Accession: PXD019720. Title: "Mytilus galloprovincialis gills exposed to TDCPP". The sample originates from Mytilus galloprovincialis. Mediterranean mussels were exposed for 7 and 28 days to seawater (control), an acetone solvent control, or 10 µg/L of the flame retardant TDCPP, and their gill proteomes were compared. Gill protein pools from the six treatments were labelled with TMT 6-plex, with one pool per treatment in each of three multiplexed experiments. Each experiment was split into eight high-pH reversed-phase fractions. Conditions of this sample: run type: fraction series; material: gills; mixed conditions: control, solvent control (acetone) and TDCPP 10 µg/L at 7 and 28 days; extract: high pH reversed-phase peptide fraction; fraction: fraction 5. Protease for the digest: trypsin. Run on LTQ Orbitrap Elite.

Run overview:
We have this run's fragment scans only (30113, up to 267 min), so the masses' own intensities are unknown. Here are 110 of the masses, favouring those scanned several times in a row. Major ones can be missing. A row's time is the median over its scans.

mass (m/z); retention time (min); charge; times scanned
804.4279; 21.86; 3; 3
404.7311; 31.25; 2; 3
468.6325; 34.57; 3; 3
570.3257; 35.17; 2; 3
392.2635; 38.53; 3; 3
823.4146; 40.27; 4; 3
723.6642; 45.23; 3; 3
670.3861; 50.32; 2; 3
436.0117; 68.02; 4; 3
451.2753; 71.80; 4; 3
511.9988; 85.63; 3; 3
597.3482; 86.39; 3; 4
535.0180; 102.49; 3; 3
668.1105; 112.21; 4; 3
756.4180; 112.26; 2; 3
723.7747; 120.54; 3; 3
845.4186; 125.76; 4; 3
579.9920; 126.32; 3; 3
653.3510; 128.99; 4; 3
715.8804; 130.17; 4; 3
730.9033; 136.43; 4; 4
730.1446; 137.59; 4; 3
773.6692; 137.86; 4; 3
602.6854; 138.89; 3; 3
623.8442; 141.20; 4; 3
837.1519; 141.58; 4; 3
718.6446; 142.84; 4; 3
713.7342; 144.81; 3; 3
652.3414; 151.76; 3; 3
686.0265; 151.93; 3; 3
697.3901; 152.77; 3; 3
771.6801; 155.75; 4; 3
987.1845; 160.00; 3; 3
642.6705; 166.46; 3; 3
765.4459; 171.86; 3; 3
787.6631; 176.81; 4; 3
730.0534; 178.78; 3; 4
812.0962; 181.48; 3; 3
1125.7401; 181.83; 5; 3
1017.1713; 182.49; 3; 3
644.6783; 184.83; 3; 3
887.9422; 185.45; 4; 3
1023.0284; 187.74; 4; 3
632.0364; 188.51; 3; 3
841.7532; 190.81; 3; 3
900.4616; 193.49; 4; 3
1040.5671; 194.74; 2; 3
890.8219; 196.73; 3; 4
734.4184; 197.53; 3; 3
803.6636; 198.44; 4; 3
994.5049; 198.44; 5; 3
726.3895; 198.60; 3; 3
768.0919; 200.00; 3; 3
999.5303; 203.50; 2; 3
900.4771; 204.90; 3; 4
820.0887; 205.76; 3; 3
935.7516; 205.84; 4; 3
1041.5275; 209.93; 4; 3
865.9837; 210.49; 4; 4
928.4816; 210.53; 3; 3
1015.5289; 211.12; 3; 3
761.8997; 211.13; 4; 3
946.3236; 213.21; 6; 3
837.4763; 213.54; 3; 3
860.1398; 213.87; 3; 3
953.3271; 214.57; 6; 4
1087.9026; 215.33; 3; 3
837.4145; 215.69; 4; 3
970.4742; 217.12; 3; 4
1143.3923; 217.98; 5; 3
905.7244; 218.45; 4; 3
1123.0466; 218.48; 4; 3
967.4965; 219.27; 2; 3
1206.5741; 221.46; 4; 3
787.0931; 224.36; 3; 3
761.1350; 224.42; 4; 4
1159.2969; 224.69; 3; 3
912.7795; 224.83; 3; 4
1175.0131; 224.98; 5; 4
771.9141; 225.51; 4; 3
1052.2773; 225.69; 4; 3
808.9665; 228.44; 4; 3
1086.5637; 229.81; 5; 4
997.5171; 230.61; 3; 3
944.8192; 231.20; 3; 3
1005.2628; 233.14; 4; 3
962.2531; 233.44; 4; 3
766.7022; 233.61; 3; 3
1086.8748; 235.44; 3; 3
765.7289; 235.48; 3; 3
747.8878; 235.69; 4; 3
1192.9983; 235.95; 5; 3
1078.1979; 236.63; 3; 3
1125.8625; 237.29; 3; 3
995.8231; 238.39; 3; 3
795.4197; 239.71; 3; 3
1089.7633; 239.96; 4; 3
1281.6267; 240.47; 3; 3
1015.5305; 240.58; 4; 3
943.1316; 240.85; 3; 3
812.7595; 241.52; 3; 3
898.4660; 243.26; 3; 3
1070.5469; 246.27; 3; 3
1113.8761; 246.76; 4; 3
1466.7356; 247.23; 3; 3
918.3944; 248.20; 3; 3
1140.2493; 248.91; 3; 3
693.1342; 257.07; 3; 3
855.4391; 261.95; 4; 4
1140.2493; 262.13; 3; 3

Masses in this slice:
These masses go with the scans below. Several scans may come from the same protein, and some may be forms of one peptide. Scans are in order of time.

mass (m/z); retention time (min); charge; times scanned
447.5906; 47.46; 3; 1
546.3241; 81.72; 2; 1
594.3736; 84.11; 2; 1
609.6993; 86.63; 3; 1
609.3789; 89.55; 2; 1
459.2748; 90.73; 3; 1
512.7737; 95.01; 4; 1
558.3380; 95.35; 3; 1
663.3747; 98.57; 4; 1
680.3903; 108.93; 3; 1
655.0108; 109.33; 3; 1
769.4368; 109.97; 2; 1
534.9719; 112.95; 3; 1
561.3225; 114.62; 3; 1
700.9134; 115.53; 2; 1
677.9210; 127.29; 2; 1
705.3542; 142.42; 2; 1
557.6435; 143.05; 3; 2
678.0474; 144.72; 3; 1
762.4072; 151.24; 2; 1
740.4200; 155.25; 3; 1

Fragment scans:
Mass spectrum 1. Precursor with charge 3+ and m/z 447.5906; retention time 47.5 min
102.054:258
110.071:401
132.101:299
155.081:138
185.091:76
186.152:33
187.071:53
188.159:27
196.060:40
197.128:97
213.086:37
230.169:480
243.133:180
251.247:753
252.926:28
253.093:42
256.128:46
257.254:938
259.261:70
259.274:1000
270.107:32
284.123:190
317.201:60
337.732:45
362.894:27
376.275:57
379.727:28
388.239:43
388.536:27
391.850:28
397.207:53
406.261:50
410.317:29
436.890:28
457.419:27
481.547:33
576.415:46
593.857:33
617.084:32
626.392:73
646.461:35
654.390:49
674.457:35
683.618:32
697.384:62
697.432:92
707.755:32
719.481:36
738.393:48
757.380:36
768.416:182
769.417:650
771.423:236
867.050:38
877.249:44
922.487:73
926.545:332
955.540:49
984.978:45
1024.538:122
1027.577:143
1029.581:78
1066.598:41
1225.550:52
Peaks accounted for: 102.054 = E immonium, 110.071 = H immonium, 132.101 = y1, 230.169 = whole tag, 243.133 = y2-H2O, 317.201 = b1, 337.732 = b2(2+), 397.207 = y4-H2O, 406.261 = b3(2+), 646.461 = a2, 674.457 = b2, 926.545 = b4
Peptide candidates:
#1 (tmt)-SK(tmt)HDPGEL, 95%
Source protein: Hypoxia up-regulated protein 1 (MGAL_10B092176B, A0A8B6D5X1)

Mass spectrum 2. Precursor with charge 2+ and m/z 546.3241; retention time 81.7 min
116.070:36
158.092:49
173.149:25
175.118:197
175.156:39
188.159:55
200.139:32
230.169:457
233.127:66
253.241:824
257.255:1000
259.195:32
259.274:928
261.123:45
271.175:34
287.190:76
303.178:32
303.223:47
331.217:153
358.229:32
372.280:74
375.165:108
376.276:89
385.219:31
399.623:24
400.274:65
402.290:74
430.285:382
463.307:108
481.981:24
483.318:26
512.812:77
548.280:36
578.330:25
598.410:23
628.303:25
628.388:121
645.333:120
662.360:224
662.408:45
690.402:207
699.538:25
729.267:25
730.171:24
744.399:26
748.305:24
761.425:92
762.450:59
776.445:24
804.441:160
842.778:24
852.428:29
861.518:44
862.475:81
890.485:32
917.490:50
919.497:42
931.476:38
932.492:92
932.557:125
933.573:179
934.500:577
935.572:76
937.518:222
Peaks accounted for: 158.092 = y1-NH3, 175.118 = y1, 230.169 = whole tag, 271.175 = y2-NH3, 303.223 = a1, 331.217 = b1, 375.165 = internal PYN, 385.219 = y3-NH3, 402.290 = a2, 430.285 = b2, 548.280 = y4-NH3, 645.333 = y5-NH3, 662.360 = y5, 662.408 = a4, 690.402 = b4, 744.399 = y6-NH3, 761.425 = y6, 776.445 = a5, 804.441 = b5
Peptide candidates:
#1 (tmt)-TVPYNIR, 95%
Source protein: Filamin (MGAL_10B000650, A0A8B6DL76)

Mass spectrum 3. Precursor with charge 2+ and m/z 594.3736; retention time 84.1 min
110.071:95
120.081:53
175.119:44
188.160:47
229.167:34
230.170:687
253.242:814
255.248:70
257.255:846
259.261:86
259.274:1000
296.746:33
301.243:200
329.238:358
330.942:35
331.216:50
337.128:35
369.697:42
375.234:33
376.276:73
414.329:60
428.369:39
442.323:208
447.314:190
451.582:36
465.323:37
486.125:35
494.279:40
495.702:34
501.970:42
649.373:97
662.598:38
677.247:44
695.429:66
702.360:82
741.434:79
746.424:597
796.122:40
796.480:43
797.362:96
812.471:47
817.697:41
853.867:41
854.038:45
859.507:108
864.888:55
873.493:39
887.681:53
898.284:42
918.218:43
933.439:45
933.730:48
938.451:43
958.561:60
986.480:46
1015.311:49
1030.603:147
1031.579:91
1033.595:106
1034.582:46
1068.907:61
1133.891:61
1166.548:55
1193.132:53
Peaks accounted for: 230.170 = whole tag, 301.243 = a1, 329.238 = b1, 376.276 = y1, 414.329 = a2, 442.323 = b2, 447.314 = y2, 649.373 = y4, 741.434 = b5, 746.424 = y5, 812.471 = b6, 859.507 = y6
Peptide candidates:
#1 (tmt)-VIPSDAK(tmt), 95%
Source protein: Receptor ligand binding region domain-containing protein (MGAL_10B090622, A0A8B6HC44)

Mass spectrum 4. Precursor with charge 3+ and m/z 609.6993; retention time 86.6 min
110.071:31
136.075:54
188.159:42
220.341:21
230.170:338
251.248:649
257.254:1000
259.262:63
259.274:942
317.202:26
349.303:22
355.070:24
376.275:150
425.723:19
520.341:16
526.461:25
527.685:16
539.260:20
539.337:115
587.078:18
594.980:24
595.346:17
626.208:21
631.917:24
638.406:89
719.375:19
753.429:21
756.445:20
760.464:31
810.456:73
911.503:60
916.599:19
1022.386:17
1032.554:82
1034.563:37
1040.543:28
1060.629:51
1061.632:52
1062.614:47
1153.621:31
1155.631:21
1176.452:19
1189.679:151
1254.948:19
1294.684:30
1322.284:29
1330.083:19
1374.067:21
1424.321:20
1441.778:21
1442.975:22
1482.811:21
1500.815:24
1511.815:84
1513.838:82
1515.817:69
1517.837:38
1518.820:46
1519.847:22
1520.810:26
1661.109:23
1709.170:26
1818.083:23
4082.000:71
Peaks accounted for: 136.075 = Y immonium, 230.170 = whole tag, 317.202 = b1, 376.275 = y1, 539.337 = y2, 595.346 = b7(2+), 638.406 = y3, 753.429 = y4, 810.456 = y5, 911.503 = y6, 1040.543 = y7, 1153.621 = y8, 1189.679 = b7
Peptide candidates:
#1 (tmt)-SK(tmt)LETGDVYK(tmt), 99%
Source protein: a variant or close relative of Switch-associated protein 70 (MGAL_10B036835, A0A8B6D610)

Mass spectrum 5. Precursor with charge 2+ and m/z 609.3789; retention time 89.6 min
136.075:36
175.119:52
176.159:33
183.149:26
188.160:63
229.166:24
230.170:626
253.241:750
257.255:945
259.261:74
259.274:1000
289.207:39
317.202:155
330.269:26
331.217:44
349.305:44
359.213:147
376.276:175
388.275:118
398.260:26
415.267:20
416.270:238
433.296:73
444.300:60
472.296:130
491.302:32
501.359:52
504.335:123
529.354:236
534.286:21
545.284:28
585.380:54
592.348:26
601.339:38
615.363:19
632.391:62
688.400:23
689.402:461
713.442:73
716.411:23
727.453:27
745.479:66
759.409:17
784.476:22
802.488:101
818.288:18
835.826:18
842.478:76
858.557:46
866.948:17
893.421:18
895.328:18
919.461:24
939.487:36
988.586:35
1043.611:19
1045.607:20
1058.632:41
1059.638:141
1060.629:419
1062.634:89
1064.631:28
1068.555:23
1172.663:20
Peaks accounted for: 230.170 = whole tag, 289.207 = a1, 317.202 = b1, 376.276 = y1, 388.275 = a2, 398.260 = b2-H2O, 416.270 = b2, 491.302 = y2, 501.359 = a3, 529.354 = b3, 592.348 = y3, 689.402 = y4, 727.453 = b5, 784.476 = y5-H2O, 802.488 = y5, 842.478 = b6
Peptide candidates:
#1 (tmt)-SVLPTDK(tmt), 99%
Source protein: Filamin (MGAL_10B000650, A0A8B6DL76)

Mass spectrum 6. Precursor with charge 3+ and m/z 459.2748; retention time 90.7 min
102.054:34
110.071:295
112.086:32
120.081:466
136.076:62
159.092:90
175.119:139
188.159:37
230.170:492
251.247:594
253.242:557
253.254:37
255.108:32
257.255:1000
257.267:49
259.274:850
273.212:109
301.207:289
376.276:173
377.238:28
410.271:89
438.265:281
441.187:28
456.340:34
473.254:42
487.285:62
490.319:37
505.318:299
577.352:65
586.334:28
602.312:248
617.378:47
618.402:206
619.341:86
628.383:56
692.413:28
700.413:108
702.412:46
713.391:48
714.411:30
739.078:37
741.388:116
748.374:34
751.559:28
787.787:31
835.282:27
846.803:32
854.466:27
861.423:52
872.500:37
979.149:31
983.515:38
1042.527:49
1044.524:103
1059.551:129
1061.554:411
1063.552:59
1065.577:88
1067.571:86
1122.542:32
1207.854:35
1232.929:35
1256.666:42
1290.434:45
Peaks accounted for: 102.054 = E immonium, 112.086 = R-NH3 immonium, 159.092 = W immonium, 230.170 = whole tag, 273.212 = a1, 301.207 = b1, 376.276 = y1, 487.285 = b2, 505.318 = y2, 602.312 = b3, 618.402 = y3, 741.388 = b4-NH3, 854.466 = b5-NH3, 872.500 = y5-NH3, 983.515 = b6-NH3
Peptide candidates:
#1 (tmt)-AWDRLEK(tmt), 85%
Source protein: Spectrin beta chain (MGAL_10B079156, A0A8B6DD73)

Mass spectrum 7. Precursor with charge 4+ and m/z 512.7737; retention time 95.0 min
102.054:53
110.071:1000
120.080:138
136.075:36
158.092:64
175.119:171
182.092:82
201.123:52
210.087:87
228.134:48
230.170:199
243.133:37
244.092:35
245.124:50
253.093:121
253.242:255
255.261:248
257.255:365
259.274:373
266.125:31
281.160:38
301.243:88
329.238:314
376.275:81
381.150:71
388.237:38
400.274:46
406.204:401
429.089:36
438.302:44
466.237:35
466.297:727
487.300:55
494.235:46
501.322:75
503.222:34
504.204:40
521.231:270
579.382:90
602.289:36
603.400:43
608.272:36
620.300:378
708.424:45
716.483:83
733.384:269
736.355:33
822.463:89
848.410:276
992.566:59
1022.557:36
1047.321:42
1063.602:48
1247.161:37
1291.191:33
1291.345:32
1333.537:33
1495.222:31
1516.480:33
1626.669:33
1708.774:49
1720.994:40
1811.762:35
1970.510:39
Peaks accounted for: 102.054 = E immonium, 110.071 = H immonium, 158.092 = y1-NH3, 175.119 = y1, 228.134 = internal NL, 230.170 = whole tag, 243.133 = internal LE, 244.092 = internal EN, 245.124 = y2-NH3, 253.093 = internal HD, 266.125 = internal GAH, 301.243 = a1, 329.238 = b1, 381.150 = internal GAHD, 406.204 = y4, 438.302 = a2, 466.297 = b2, 494.235 = internal HLEN, 503.222 = y5-H2O, 504.204 = y5-NH3, 521.231 = y5, 579.382 = b3, 602.289 = y6-H2O, 620.300 = y6, 708.424 = b4, 733.384 = y7, 822.463 = b5, 848.410 = y8, 992.566 = b7, 1063.602 = b8
Peptide candidates:
#1 (tmt)-VHLENLGAHDIVDGSSR, 99%
Source protein: Spectrin beta chain (MGAL_10B079156, A0A8B6DD73)

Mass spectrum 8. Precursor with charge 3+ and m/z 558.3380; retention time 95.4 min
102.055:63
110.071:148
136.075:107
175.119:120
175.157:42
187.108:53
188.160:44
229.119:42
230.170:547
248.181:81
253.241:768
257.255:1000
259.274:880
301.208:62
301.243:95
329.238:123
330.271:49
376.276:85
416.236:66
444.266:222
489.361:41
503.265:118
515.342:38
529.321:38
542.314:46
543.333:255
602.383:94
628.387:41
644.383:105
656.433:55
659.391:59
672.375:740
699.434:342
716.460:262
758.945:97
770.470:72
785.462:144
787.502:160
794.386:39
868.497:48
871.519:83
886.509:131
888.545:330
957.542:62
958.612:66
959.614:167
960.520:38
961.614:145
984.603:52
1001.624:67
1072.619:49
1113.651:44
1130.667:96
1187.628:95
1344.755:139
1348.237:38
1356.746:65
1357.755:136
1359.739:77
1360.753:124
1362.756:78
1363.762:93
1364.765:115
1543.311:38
Peaks accounted for: 102.055 = E immonium, 175.119 = y1, 230.170 = whole tag, 301.208 = y3-H2O(2+), 301.243 = a1, 329.238 = b1, 444.266 = b2, 515.342 = a3, 543.333 = b3, 602.383 = y3-NH3, 644.383 = a4, 672.375 = b4, 699.434 = y4-NH3, 716.460 = y4, 770.470 = y5-NH3, 785.462 = b5, 787.502 = y5, 868.497 = b6-H2O, 871.519 = y6-NH3, 886.509 = b6, 888.545 = y6, 957.542 = b7, 984.603 = y7-NH3, 1001.624 = y7, 1113.651 = y8-NH3, 1130.667 = y8, 1344.755 = y10
Peptide candidates:
#1 (tmt)-VDVEITAPSK(tmt)R, 99%
Source protein: a variant or close relative of Filamin (MGAL_10B000650, A0A8B6DL76)

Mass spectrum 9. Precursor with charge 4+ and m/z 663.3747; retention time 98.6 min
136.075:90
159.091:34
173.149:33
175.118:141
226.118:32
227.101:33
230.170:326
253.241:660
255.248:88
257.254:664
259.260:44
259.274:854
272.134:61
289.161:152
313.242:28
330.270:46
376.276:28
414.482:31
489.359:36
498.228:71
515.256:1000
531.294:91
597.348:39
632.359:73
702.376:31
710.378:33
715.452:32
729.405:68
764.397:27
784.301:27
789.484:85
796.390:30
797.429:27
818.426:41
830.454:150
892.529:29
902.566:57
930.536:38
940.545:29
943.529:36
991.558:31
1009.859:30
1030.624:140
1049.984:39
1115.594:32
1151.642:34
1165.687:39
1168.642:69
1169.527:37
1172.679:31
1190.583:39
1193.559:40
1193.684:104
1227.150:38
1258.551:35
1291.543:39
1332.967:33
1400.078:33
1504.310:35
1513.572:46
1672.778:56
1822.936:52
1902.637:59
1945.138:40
Peaks accounted for: 136.075 = Y immonium, 175.118 = y1, 230.170 = whole tag, 272.134 = y2-NH3, 289.161 = y2, 498.228 = y4-NH3, 515.256 = y4, 597.348 = b6(2+), 729.405 = internal QQK(tmt)D, 789.484 = b3, 902.566 = b4, 1030.624 = b5, 1115.594 = y7, 1165.687 = a6, 1193.684 = b6
Peptide candidates:
#1 (tmt)-K(tmt)SDLQYITQQK(tmt)DPENR, 99%
Source protein: Elongation factor 2 (MGAL_10B026869, A0A8B6EYD8)

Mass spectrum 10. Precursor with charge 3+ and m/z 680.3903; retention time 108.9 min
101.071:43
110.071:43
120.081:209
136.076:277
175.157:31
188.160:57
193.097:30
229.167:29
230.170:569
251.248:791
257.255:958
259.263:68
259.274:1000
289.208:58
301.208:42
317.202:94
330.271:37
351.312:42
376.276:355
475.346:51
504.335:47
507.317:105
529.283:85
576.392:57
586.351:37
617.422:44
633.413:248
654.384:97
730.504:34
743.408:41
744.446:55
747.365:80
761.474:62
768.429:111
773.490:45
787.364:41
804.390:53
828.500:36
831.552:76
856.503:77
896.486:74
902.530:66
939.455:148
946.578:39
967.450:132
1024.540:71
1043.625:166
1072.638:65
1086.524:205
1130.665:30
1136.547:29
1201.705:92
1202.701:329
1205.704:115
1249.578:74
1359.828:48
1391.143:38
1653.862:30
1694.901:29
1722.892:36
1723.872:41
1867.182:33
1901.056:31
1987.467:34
Peaks accounted for: 101.071 = Q immonium, 120.081 = F immonium, 230.170 = whole tag, 301.208 = b1, 376.276 = y1, 507.317 = y2, 654.384 = y3, 768.429 = y4, 773.490 = b3, 896.486 = y5, 902.530 = b4, 1024.540 = y7, 1072.638 = b6
Peptide candidates:
#1 (tmt)-AK(tmt)DEIGAQNFMK(tmt), 99%
Source protein: Spectrin beta chain (MGAL_10B079156, A0A8B6DD73)

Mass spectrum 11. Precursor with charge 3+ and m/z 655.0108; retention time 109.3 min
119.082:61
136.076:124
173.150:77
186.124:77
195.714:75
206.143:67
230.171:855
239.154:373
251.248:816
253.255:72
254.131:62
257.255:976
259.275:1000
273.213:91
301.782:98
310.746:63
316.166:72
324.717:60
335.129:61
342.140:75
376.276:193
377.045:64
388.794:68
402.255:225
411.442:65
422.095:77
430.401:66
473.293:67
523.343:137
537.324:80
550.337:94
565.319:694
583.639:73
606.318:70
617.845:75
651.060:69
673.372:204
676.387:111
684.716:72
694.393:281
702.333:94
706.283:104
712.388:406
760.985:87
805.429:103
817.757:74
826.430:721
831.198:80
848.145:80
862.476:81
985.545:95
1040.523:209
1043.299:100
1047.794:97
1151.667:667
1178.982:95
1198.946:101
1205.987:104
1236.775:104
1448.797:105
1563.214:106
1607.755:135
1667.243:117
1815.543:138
Peaks accounted for: 136.076 = Y immonium, 230.171 = whole tag, 376.276 = y1, 402.255 = b2, 537.324 = a3, 550.337 = y3, 565.319 = b3, 676.387 = y5-H2O, 694.393 = y5, 712.388 = b4, 805.429 = y6-NH3, 826.430 = b5, 1040.523 = b7
Peptide candidates:
#1 (tmt)-TAYFNVDTQGSSSK(tmt), 99%
Source protein: Filamin (MGAL_10B000650, A0A8B6DL76)

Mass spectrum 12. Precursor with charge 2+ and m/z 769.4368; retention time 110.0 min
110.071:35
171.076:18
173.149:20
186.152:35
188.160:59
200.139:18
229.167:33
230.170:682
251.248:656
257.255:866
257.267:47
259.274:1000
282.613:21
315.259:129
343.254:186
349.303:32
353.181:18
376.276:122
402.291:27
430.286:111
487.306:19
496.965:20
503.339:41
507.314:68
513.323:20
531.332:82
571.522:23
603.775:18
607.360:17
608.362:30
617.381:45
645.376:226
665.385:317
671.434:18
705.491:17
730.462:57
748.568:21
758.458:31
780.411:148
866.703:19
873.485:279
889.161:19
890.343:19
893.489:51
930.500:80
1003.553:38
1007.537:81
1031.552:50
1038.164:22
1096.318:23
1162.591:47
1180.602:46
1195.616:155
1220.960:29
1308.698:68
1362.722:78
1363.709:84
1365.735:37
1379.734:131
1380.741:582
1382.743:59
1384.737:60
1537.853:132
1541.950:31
Peaks accounted for: 230.170 = whole tag, 315.259 = a1, 343.254 = b1, 376.276 = y1, 402.291 = a2, 430.286 = b2, 503.339 = a3, 507.314 = y2, 513.323 = b3-H2O, 531.332 = b3, 608.362 = y3, 617.381 = a4, 645.376 = b4, 665.385 = y4, 730.462 = a5, 758.458 = b5, 780.411 = y5, 873.485 = b6, 893.489 = y6, 930.500 = b7, 1003.553 = a8, 1007.537 = y7, 1031.552 = b8, 1162.591 = b9, 1195.616 = y9, 1537.853 = parent
Peptide candidates:
#1 (tmt)-LSTNIDGTMK(tmt), 99%
Source protein: Filamin (MGAL_10B000650, A0A8B6DL76)

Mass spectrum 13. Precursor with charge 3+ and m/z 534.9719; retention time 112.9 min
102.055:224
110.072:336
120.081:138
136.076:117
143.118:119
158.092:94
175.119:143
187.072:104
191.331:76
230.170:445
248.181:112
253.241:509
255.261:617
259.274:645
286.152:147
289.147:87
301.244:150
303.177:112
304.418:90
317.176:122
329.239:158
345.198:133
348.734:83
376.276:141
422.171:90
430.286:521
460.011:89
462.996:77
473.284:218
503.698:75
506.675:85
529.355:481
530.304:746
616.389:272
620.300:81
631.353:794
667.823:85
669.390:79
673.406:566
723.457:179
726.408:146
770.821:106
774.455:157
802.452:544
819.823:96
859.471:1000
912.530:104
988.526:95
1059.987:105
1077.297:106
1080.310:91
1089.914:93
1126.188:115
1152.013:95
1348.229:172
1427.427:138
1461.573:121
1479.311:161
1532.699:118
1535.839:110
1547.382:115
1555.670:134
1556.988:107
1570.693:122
Peaks accounted for: 102.055 = E immonium, 158.092 = y1-NH3, 175.119 = y1, 187.072 = internal GE, 230.170 = whole tag, 286.152 = y3-NH3, 301.244 = a1, 303.177 = y3, 329.239 = b1, 430.286 = b2, 473.284 = y5, 529.355 = b3, 530.304 = y6, 616.389 = b4, 631.353 = y7, 673.406 = b5, 774.455 = a6, 802.452 = b6, 859.471 = b7
Peptide candidates:
#1 (tmt)-VTVSGEGLTGGIAGR, 99%
Source protein: Filamin (MGAL_10B000650, A0A8B6DL76)

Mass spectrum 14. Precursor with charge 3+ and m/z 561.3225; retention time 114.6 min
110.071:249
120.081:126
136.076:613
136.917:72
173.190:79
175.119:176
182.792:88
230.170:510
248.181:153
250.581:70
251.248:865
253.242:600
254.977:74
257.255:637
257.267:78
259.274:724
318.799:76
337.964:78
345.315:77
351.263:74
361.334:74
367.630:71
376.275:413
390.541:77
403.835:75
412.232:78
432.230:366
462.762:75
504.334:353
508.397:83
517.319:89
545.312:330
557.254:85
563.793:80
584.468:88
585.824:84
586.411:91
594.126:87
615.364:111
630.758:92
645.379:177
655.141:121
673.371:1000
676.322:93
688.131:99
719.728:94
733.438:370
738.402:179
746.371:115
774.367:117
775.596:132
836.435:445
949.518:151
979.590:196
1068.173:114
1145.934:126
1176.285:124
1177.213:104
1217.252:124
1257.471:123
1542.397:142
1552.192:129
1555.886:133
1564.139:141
Peaks accounted for: 136.076 = Y immonium, 230.170 = whole tag, 376.275 = y1, 432.230 = b2, 504.334 = y2, 517.319 = a3, 545.312 = b3, 615.364 = y3-NH3, 645.379 = a4, 673.371 = b4, 733.438 = y4, 836.435 = b5, 949.518 = b6
Peptide candidates:
#1 (tmt)-SDLQYITQQK(tmt), 99%
Source protein: Elongation factor 2 (MGAL_10B026869, A0A8B6EYD8)

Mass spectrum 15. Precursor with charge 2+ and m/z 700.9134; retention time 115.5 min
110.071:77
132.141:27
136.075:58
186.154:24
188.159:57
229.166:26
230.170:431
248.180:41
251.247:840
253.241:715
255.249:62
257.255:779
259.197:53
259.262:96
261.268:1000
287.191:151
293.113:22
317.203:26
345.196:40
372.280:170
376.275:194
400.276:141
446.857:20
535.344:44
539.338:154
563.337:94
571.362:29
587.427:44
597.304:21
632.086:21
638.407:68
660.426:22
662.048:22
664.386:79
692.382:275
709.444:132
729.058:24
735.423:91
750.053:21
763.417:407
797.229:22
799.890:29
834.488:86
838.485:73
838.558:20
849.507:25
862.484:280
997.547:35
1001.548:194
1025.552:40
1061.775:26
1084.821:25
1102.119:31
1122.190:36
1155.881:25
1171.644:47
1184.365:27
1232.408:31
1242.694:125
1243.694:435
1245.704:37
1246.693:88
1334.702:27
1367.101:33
Peaks accounted for: 136.075 = Y immonium, 230.170 = whole tag, 259.197 = a1, 287.191 = b1, 372.280 = a2, 376.275 = y1, 400.276 = b2, 535.344 = a3, 539.338 = y2, 563.337 = b3, 638.407 = y3, 664.386 = a4, 692.382 = b4, 709.444 = y4, 735.423 = a5, 763.417 = b5, 834.488 = a6, 838.485 = y5, 862.484 = b6, 1001.548 = y6, 1025.552 = b7
Peptide candidates:
#1 (tmt)-GIYEAVYK(tmt), 99%
Source protein: Xaa-Pro dipeptidase (MGAL_10B024948, A0A8B6H1I8)

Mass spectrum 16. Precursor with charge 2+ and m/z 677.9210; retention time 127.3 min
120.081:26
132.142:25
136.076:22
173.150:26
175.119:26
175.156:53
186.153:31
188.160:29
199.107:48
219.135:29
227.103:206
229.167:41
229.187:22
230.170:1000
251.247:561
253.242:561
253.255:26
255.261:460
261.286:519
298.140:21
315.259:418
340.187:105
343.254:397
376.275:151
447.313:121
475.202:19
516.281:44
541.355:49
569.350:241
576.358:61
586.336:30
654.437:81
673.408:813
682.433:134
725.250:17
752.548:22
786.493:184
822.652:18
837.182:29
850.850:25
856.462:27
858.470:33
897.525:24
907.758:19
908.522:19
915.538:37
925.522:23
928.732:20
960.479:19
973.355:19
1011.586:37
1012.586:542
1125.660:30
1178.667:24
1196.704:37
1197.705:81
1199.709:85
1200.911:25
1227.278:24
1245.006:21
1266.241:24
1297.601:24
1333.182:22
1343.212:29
Peaks accounted for: 199.107 = internal PE-CO, 227.103 = internal PE, 230.170 = whole tag, 298.140 = internal PEA, 315.259 = a1, 340.187 = internal PEL, 343.254 = b1, 376.275 = y1, 447.313 = y2, 541.355 = a3, 569.350 = b3, 576.358 = y3, 654.437 = a4, 673.408 = y4, 682.433 = b4, 786.493 = y5, 897.525 = y6-H2O, 908.522 = b6, 915.538 = y6, 1012.586 = y7
Peptide candidates:
#1 (tmt)-LPELPEAK(tmt), 99%
Source protein: TEPP protein (MGAL_10B057165, A0A8B6EWV8)

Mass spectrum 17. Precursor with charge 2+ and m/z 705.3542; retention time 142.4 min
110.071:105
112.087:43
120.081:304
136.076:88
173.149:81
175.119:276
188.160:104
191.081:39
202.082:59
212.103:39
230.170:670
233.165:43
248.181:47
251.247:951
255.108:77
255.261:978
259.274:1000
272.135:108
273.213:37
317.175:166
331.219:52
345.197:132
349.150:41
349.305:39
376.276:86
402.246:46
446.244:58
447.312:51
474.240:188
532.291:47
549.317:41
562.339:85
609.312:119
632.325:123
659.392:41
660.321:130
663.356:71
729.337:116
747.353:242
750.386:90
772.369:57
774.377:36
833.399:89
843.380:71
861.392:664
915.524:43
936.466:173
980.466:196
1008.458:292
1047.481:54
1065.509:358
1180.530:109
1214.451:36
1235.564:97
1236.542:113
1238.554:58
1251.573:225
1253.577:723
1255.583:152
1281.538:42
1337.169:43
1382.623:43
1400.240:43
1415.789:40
Peaks accounted for: 112.087 = R-NH3 immonium, 120.081 = F immonium, 175.119 = y1, 230.170 = whole tag, 272.135 = y2-NH3, 345.197 = b1, 349.150 = internal SNF, 402.246 = y3, 446.244 = a2, 474.240 = b2, 532.291 = y4-NH3, 549.317 = y4, 632.325 = a3, 660.321 = b3, 663.356 = y5, 729.337 = b4-H2O, 747.353 = b4, 750.386 = y6, 833.399 = a5, 843.380 = b5-H2O, 861.392 = b5, 936.466 = y7, 980.466 = a6, 1008.458 = b6, 1065.509 = y8
Peptide candidates:
#1 (tmt)-DEWSNFLNR, 99%
Source protein: TEPP protein (MGAL_10B057165, A0A8B6EWV8)

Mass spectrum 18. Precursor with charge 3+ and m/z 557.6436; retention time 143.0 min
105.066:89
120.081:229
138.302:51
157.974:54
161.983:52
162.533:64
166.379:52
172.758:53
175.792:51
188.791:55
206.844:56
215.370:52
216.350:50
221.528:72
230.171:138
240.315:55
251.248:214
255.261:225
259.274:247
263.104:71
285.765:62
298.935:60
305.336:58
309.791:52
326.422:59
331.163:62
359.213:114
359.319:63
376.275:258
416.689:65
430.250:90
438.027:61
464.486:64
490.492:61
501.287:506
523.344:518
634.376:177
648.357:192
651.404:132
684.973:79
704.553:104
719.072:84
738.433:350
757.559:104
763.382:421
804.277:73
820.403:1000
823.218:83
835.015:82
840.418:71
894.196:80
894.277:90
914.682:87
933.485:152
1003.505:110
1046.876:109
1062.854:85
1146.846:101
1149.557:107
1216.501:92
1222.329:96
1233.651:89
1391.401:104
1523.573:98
Peaks accounted for: 120.081 = F immonium, 230.171 = whole tag, 263.104 = internal FD, 359.213 = b1, 376.275 = y1, 430.250 = b2, 501.287 = b3, 523.344 = y2, 634.376 = y3-NH3, 648.357 = b4, 651.404 = y3, 738.433 = y4, 763.382 = b5, 820.403 = b6, 933.485 = b7
Peptide candidates:
#1 (tmt)-EAAFDGISQFK(tmt), 99%
Source protein: Xaa-Pro dipeptidase (MGAL_10B024948, A0A8B6H1I8)

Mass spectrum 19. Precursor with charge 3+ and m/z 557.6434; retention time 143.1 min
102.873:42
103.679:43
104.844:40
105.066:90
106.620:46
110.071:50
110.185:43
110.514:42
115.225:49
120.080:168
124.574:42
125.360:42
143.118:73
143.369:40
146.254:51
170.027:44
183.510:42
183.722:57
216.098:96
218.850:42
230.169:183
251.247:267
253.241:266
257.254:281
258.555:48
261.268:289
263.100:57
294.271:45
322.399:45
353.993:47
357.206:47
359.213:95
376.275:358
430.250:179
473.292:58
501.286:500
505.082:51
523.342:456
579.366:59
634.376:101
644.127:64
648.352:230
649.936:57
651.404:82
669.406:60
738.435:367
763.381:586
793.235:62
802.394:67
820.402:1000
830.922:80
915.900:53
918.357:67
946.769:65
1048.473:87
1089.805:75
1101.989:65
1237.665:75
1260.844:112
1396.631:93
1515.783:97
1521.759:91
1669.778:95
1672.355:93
The same precursor as scan 18 and at about the same time. Shared peaks include that scan's b3, b4, b5, b6, y1, y2, y3 and y4.
Peaks accounted for: 120.080 = F immonium, 216.098 = internal SQ, 230.169 = whole tag, 263.100 = internal FD, 359.213 = b1, 376.275 = y1, 430.250 = b2, 473.292 = a3, 501.286 = b3, 523.342 = y2, 634.376 = y3-NH3, 648.352 = b4, 651.404 = y3, 738.435 = y4, 763.381 = b5, 802.394 = b6-H2O, 820.402 = b6
Peptide candidates:
#1 (tmt)-EAAFDGISQFK(tmt), 99%
Source protein: Xaa-Pro dipeptidase (MGAL_10B024948, A0A8B6H1I8)

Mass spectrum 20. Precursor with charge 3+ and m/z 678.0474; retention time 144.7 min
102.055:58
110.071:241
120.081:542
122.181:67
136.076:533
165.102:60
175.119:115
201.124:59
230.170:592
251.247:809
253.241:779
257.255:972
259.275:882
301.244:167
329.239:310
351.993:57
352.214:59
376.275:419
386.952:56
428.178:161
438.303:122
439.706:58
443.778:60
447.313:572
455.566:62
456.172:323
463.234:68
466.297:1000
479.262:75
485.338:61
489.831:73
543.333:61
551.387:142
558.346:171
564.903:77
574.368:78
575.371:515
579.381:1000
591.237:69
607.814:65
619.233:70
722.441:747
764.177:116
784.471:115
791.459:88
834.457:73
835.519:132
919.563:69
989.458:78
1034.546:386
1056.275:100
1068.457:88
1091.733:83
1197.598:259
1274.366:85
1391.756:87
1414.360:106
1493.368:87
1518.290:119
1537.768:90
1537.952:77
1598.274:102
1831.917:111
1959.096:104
Peaks accounted for: 102.055 = E immonium, 110.071 = H immonium, 120.081 = F immonium, 136.076 = Y immonium, 230.170 = whole tag, 301.244 = a1, 329.239 = b1, 376.275 = y1, 438.303 = a2, 447.313 = y2, 456.172 = internal PN(deam)GGE, 466.297 = b2, 551.387 = a3, 558.346 = y3-NH3, 575.371 = y3, 579.381 = b3, 619.233 = internal PN(deam)GGEY, 722.441 = y4, 791.459 = b5, 835.519 = y5, 1034.546 = b8, 1197.598 = b9
Peptide candidates:
#1 (tmt)-VHLPN(deam)GGEYLFQAK(tmt), 95%
Source protein: Spectrin beta chain (MGAL_10B079156, A0A8B6DD73)

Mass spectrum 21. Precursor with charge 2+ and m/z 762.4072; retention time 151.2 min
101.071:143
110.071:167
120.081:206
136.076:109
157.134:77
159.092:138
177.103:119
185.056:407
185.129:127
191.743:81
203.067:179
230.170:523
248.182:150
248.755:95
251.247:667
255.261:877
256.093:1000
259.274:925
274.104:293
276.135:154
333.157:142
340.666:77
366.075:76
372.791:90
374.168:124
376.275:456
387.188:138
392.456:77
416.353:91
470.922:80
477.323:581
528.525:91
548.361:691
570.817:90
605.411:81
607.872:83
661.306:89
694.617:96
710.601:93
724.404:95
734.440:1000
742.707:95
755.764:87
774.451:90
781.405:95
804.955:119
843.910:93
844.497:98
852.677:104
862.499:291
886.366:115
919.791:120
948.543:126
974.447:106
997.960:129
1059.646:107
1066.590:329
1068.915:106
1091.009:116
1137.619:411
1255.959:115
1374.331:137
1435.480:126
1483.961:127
Peaks accounted for: 101.071 = Q immonium, 120.081 = F immonium, 157.134 = internal AI-CO, 159.092 = W immonium, 185.056 = b2-H2O, 185.129 = internal AI, 203.067 = b2, 230.170 = whole tag, 256.093 = b3-H2O, 274.104 = b3, 276.135 = internal FQ, 333.157 = internal GFQ, 376.275 = y1, 387.188 = b4, 477.323 = y2, 548.361 = y3, 734.440 = y4, 862.499 = y5, 1066.590 = y7, 1137.619 = y8
Peptide candidates:
#1 DSAIAGFQWATK(tmt), 99%
Source protein: Elongation factor 2 (MGAL_10B026869, A0A8B6EYD8)

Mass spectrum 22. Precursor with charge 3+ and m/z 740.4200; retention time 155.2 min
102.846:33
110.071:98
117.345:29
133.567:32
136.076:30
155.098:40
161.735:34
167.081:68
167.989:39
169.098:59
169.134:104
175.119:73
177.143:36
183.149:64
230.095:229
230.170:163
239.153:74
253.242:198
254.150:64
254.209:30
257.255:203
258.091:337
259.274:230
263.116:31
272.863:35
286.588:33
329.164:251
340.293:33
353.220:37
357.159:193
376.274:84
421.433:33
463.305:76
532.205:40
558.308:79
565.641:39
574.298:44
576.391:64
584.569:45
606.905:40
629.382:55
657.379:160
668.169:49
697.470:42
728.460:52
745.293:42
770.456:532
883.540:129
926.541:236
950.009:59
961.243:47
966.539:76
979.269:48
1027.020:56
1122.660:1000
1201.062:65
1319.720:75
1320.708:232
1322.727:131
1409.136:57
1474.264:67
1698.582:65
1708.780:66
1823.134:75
Peaks accounted for: 230.170 = whole tag, 376.274 = y1, 463.305 = y2, 558.308 = b3, 576.391 = y3, 629.382 = a4, 657.379 = b4, 770.456 = b5, 883.540 = b6, 966.539 = y6
Peptide candidates:
#1 (tmt)-QAEVLLNQQENFLSK(tmt), 99%
Source protein: Spectrin beta chain (MGAL_10B079156, A0A8B6DD73)

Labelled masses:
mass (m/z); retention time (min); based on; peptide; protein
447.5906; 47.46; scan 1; (tmt)-SK(tmt)HDPGEL; Hypoxia up-regulated protein 1 (A0A8B6D5X1)
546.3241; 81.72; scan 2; (tmt)-TVPYNIR; Filamin (A0A8B6DL76)
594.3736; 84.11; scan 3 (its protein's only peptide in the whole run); (tmt)-VIPSDAK(tmt); Receptor ligand binding region domain-containing protein (A0A8B6HC44) (rests on one peptide)
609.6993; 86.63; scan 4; (tmt)-SK(tmt)LETGDVYK(tmt); a variant or close relative of Switch-associated protein 70 (A0A8B6D610)
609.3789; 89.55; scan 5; (tmt)-SVLPTDK(tmt); Filamin (A0A8B6DL76)
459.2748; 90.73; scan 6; (tmt)-AWDRLEK(tmt); Spectrin beta chain (A0A8B6DD73)
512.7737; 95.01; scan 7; (tmt)-VHLENLGAHDIVDGSSR; Spectrin beta chain (A0A8B6DD73)
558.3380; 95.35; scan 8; (tmt)-VDVEITAPSK(tmt)R; a variant or close relative of Filamin (A0A8B6DL76)
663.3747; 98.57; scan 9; (tmt)-K(tmt)SDLQYITQQK(tmt)DPENR; Elongation factor 2 (A0A8B6EYD8)
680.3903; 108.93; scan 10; (tmt)-AK(tmt)DEIGAQNFMK(tmt); Spectrin beta chain (A0A8B6DD73)
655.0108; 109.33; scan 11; (tmt)-TAYFNVDTQGSSSK(tmt); Filamin (A0A8B6DL76)
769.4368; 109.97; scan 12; (tmt)-LSTNIDGTMK(tmt); Filamin (A0A8B6DL76)
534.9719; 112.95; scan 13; (tmt)-VTVSGEGLTGGIAGR; Filamin (A0A8B6DL76)
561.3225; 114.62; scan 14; (tmt)-SDLQYITQQK(tmt); Elongation factor 2 (A0A8B6EYD8)
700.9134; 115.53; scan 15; (tmt)-GIYEAVYK(tmt); Xaa-Pro dipeptidase (A0A8B6H1I8)
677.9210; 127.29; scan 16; (tmt)-LPELPEAK(tmt); TEPP protein (A0A8B6EWV8)
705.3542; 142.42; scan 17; (tmt)-DEWSNFLNR; TEPP protein (A0A8B6EWV8)
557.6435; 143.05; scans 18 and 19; (tmt)-EAAFDGISQFK(tmt); Xaa-Pro dipeptidase (A0A8B6H1I8)
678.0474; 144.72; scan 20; (tmt)-VHLPN(deam)GGEYLFQAK(tmt); Spectrin beta chain (A0A8B6DD73)
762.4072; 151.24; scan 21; DSAIAGFQWATK(tmt); Elongation factor 2 (A0A8B6EYD8)
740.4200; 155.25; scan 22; (tmt)-QAEVLLNQQENFLSK(tmt); Spectrin beta chain (A0A8B6DD73)

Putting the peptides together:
- Scans 2, 5, 8, 11, 12 and 13: 6 peptides of Filamin (MGAL_10B000650, A0A8B6DL76) or of its close relatives.
- Scans 6, 7, 10, 20 and 22: 5 peptides of Spectrin beta chain (MGAL_10B079156, A0A8B6DD73). These scans cover residues 122-138, 390-396, 1179-1193, 1620-1631 and 2321-2334 of its 2388 residues.
- Scans 9, 14 and 21: 3 peptides of Elongation factor 2 (MGAL_10B026869, A0A8B6EYD8). These scans cover residues 83-98 and 661-672 of its 842 residues.
- Scans 15, 18 and 19: 2 peptides of Xaa-Pro dipeptidase (MGAL_10B024948, A0A8B6H1I8). These scans cover residues 114-124 and 258-265 of its 450 residues.
- Scans 16 and 17: 2 peptides of TEPP protein (MGAL_10B057165, A0A8B6EWV8). These scans cover residues 119-127 and 136-143 of its 206 residues.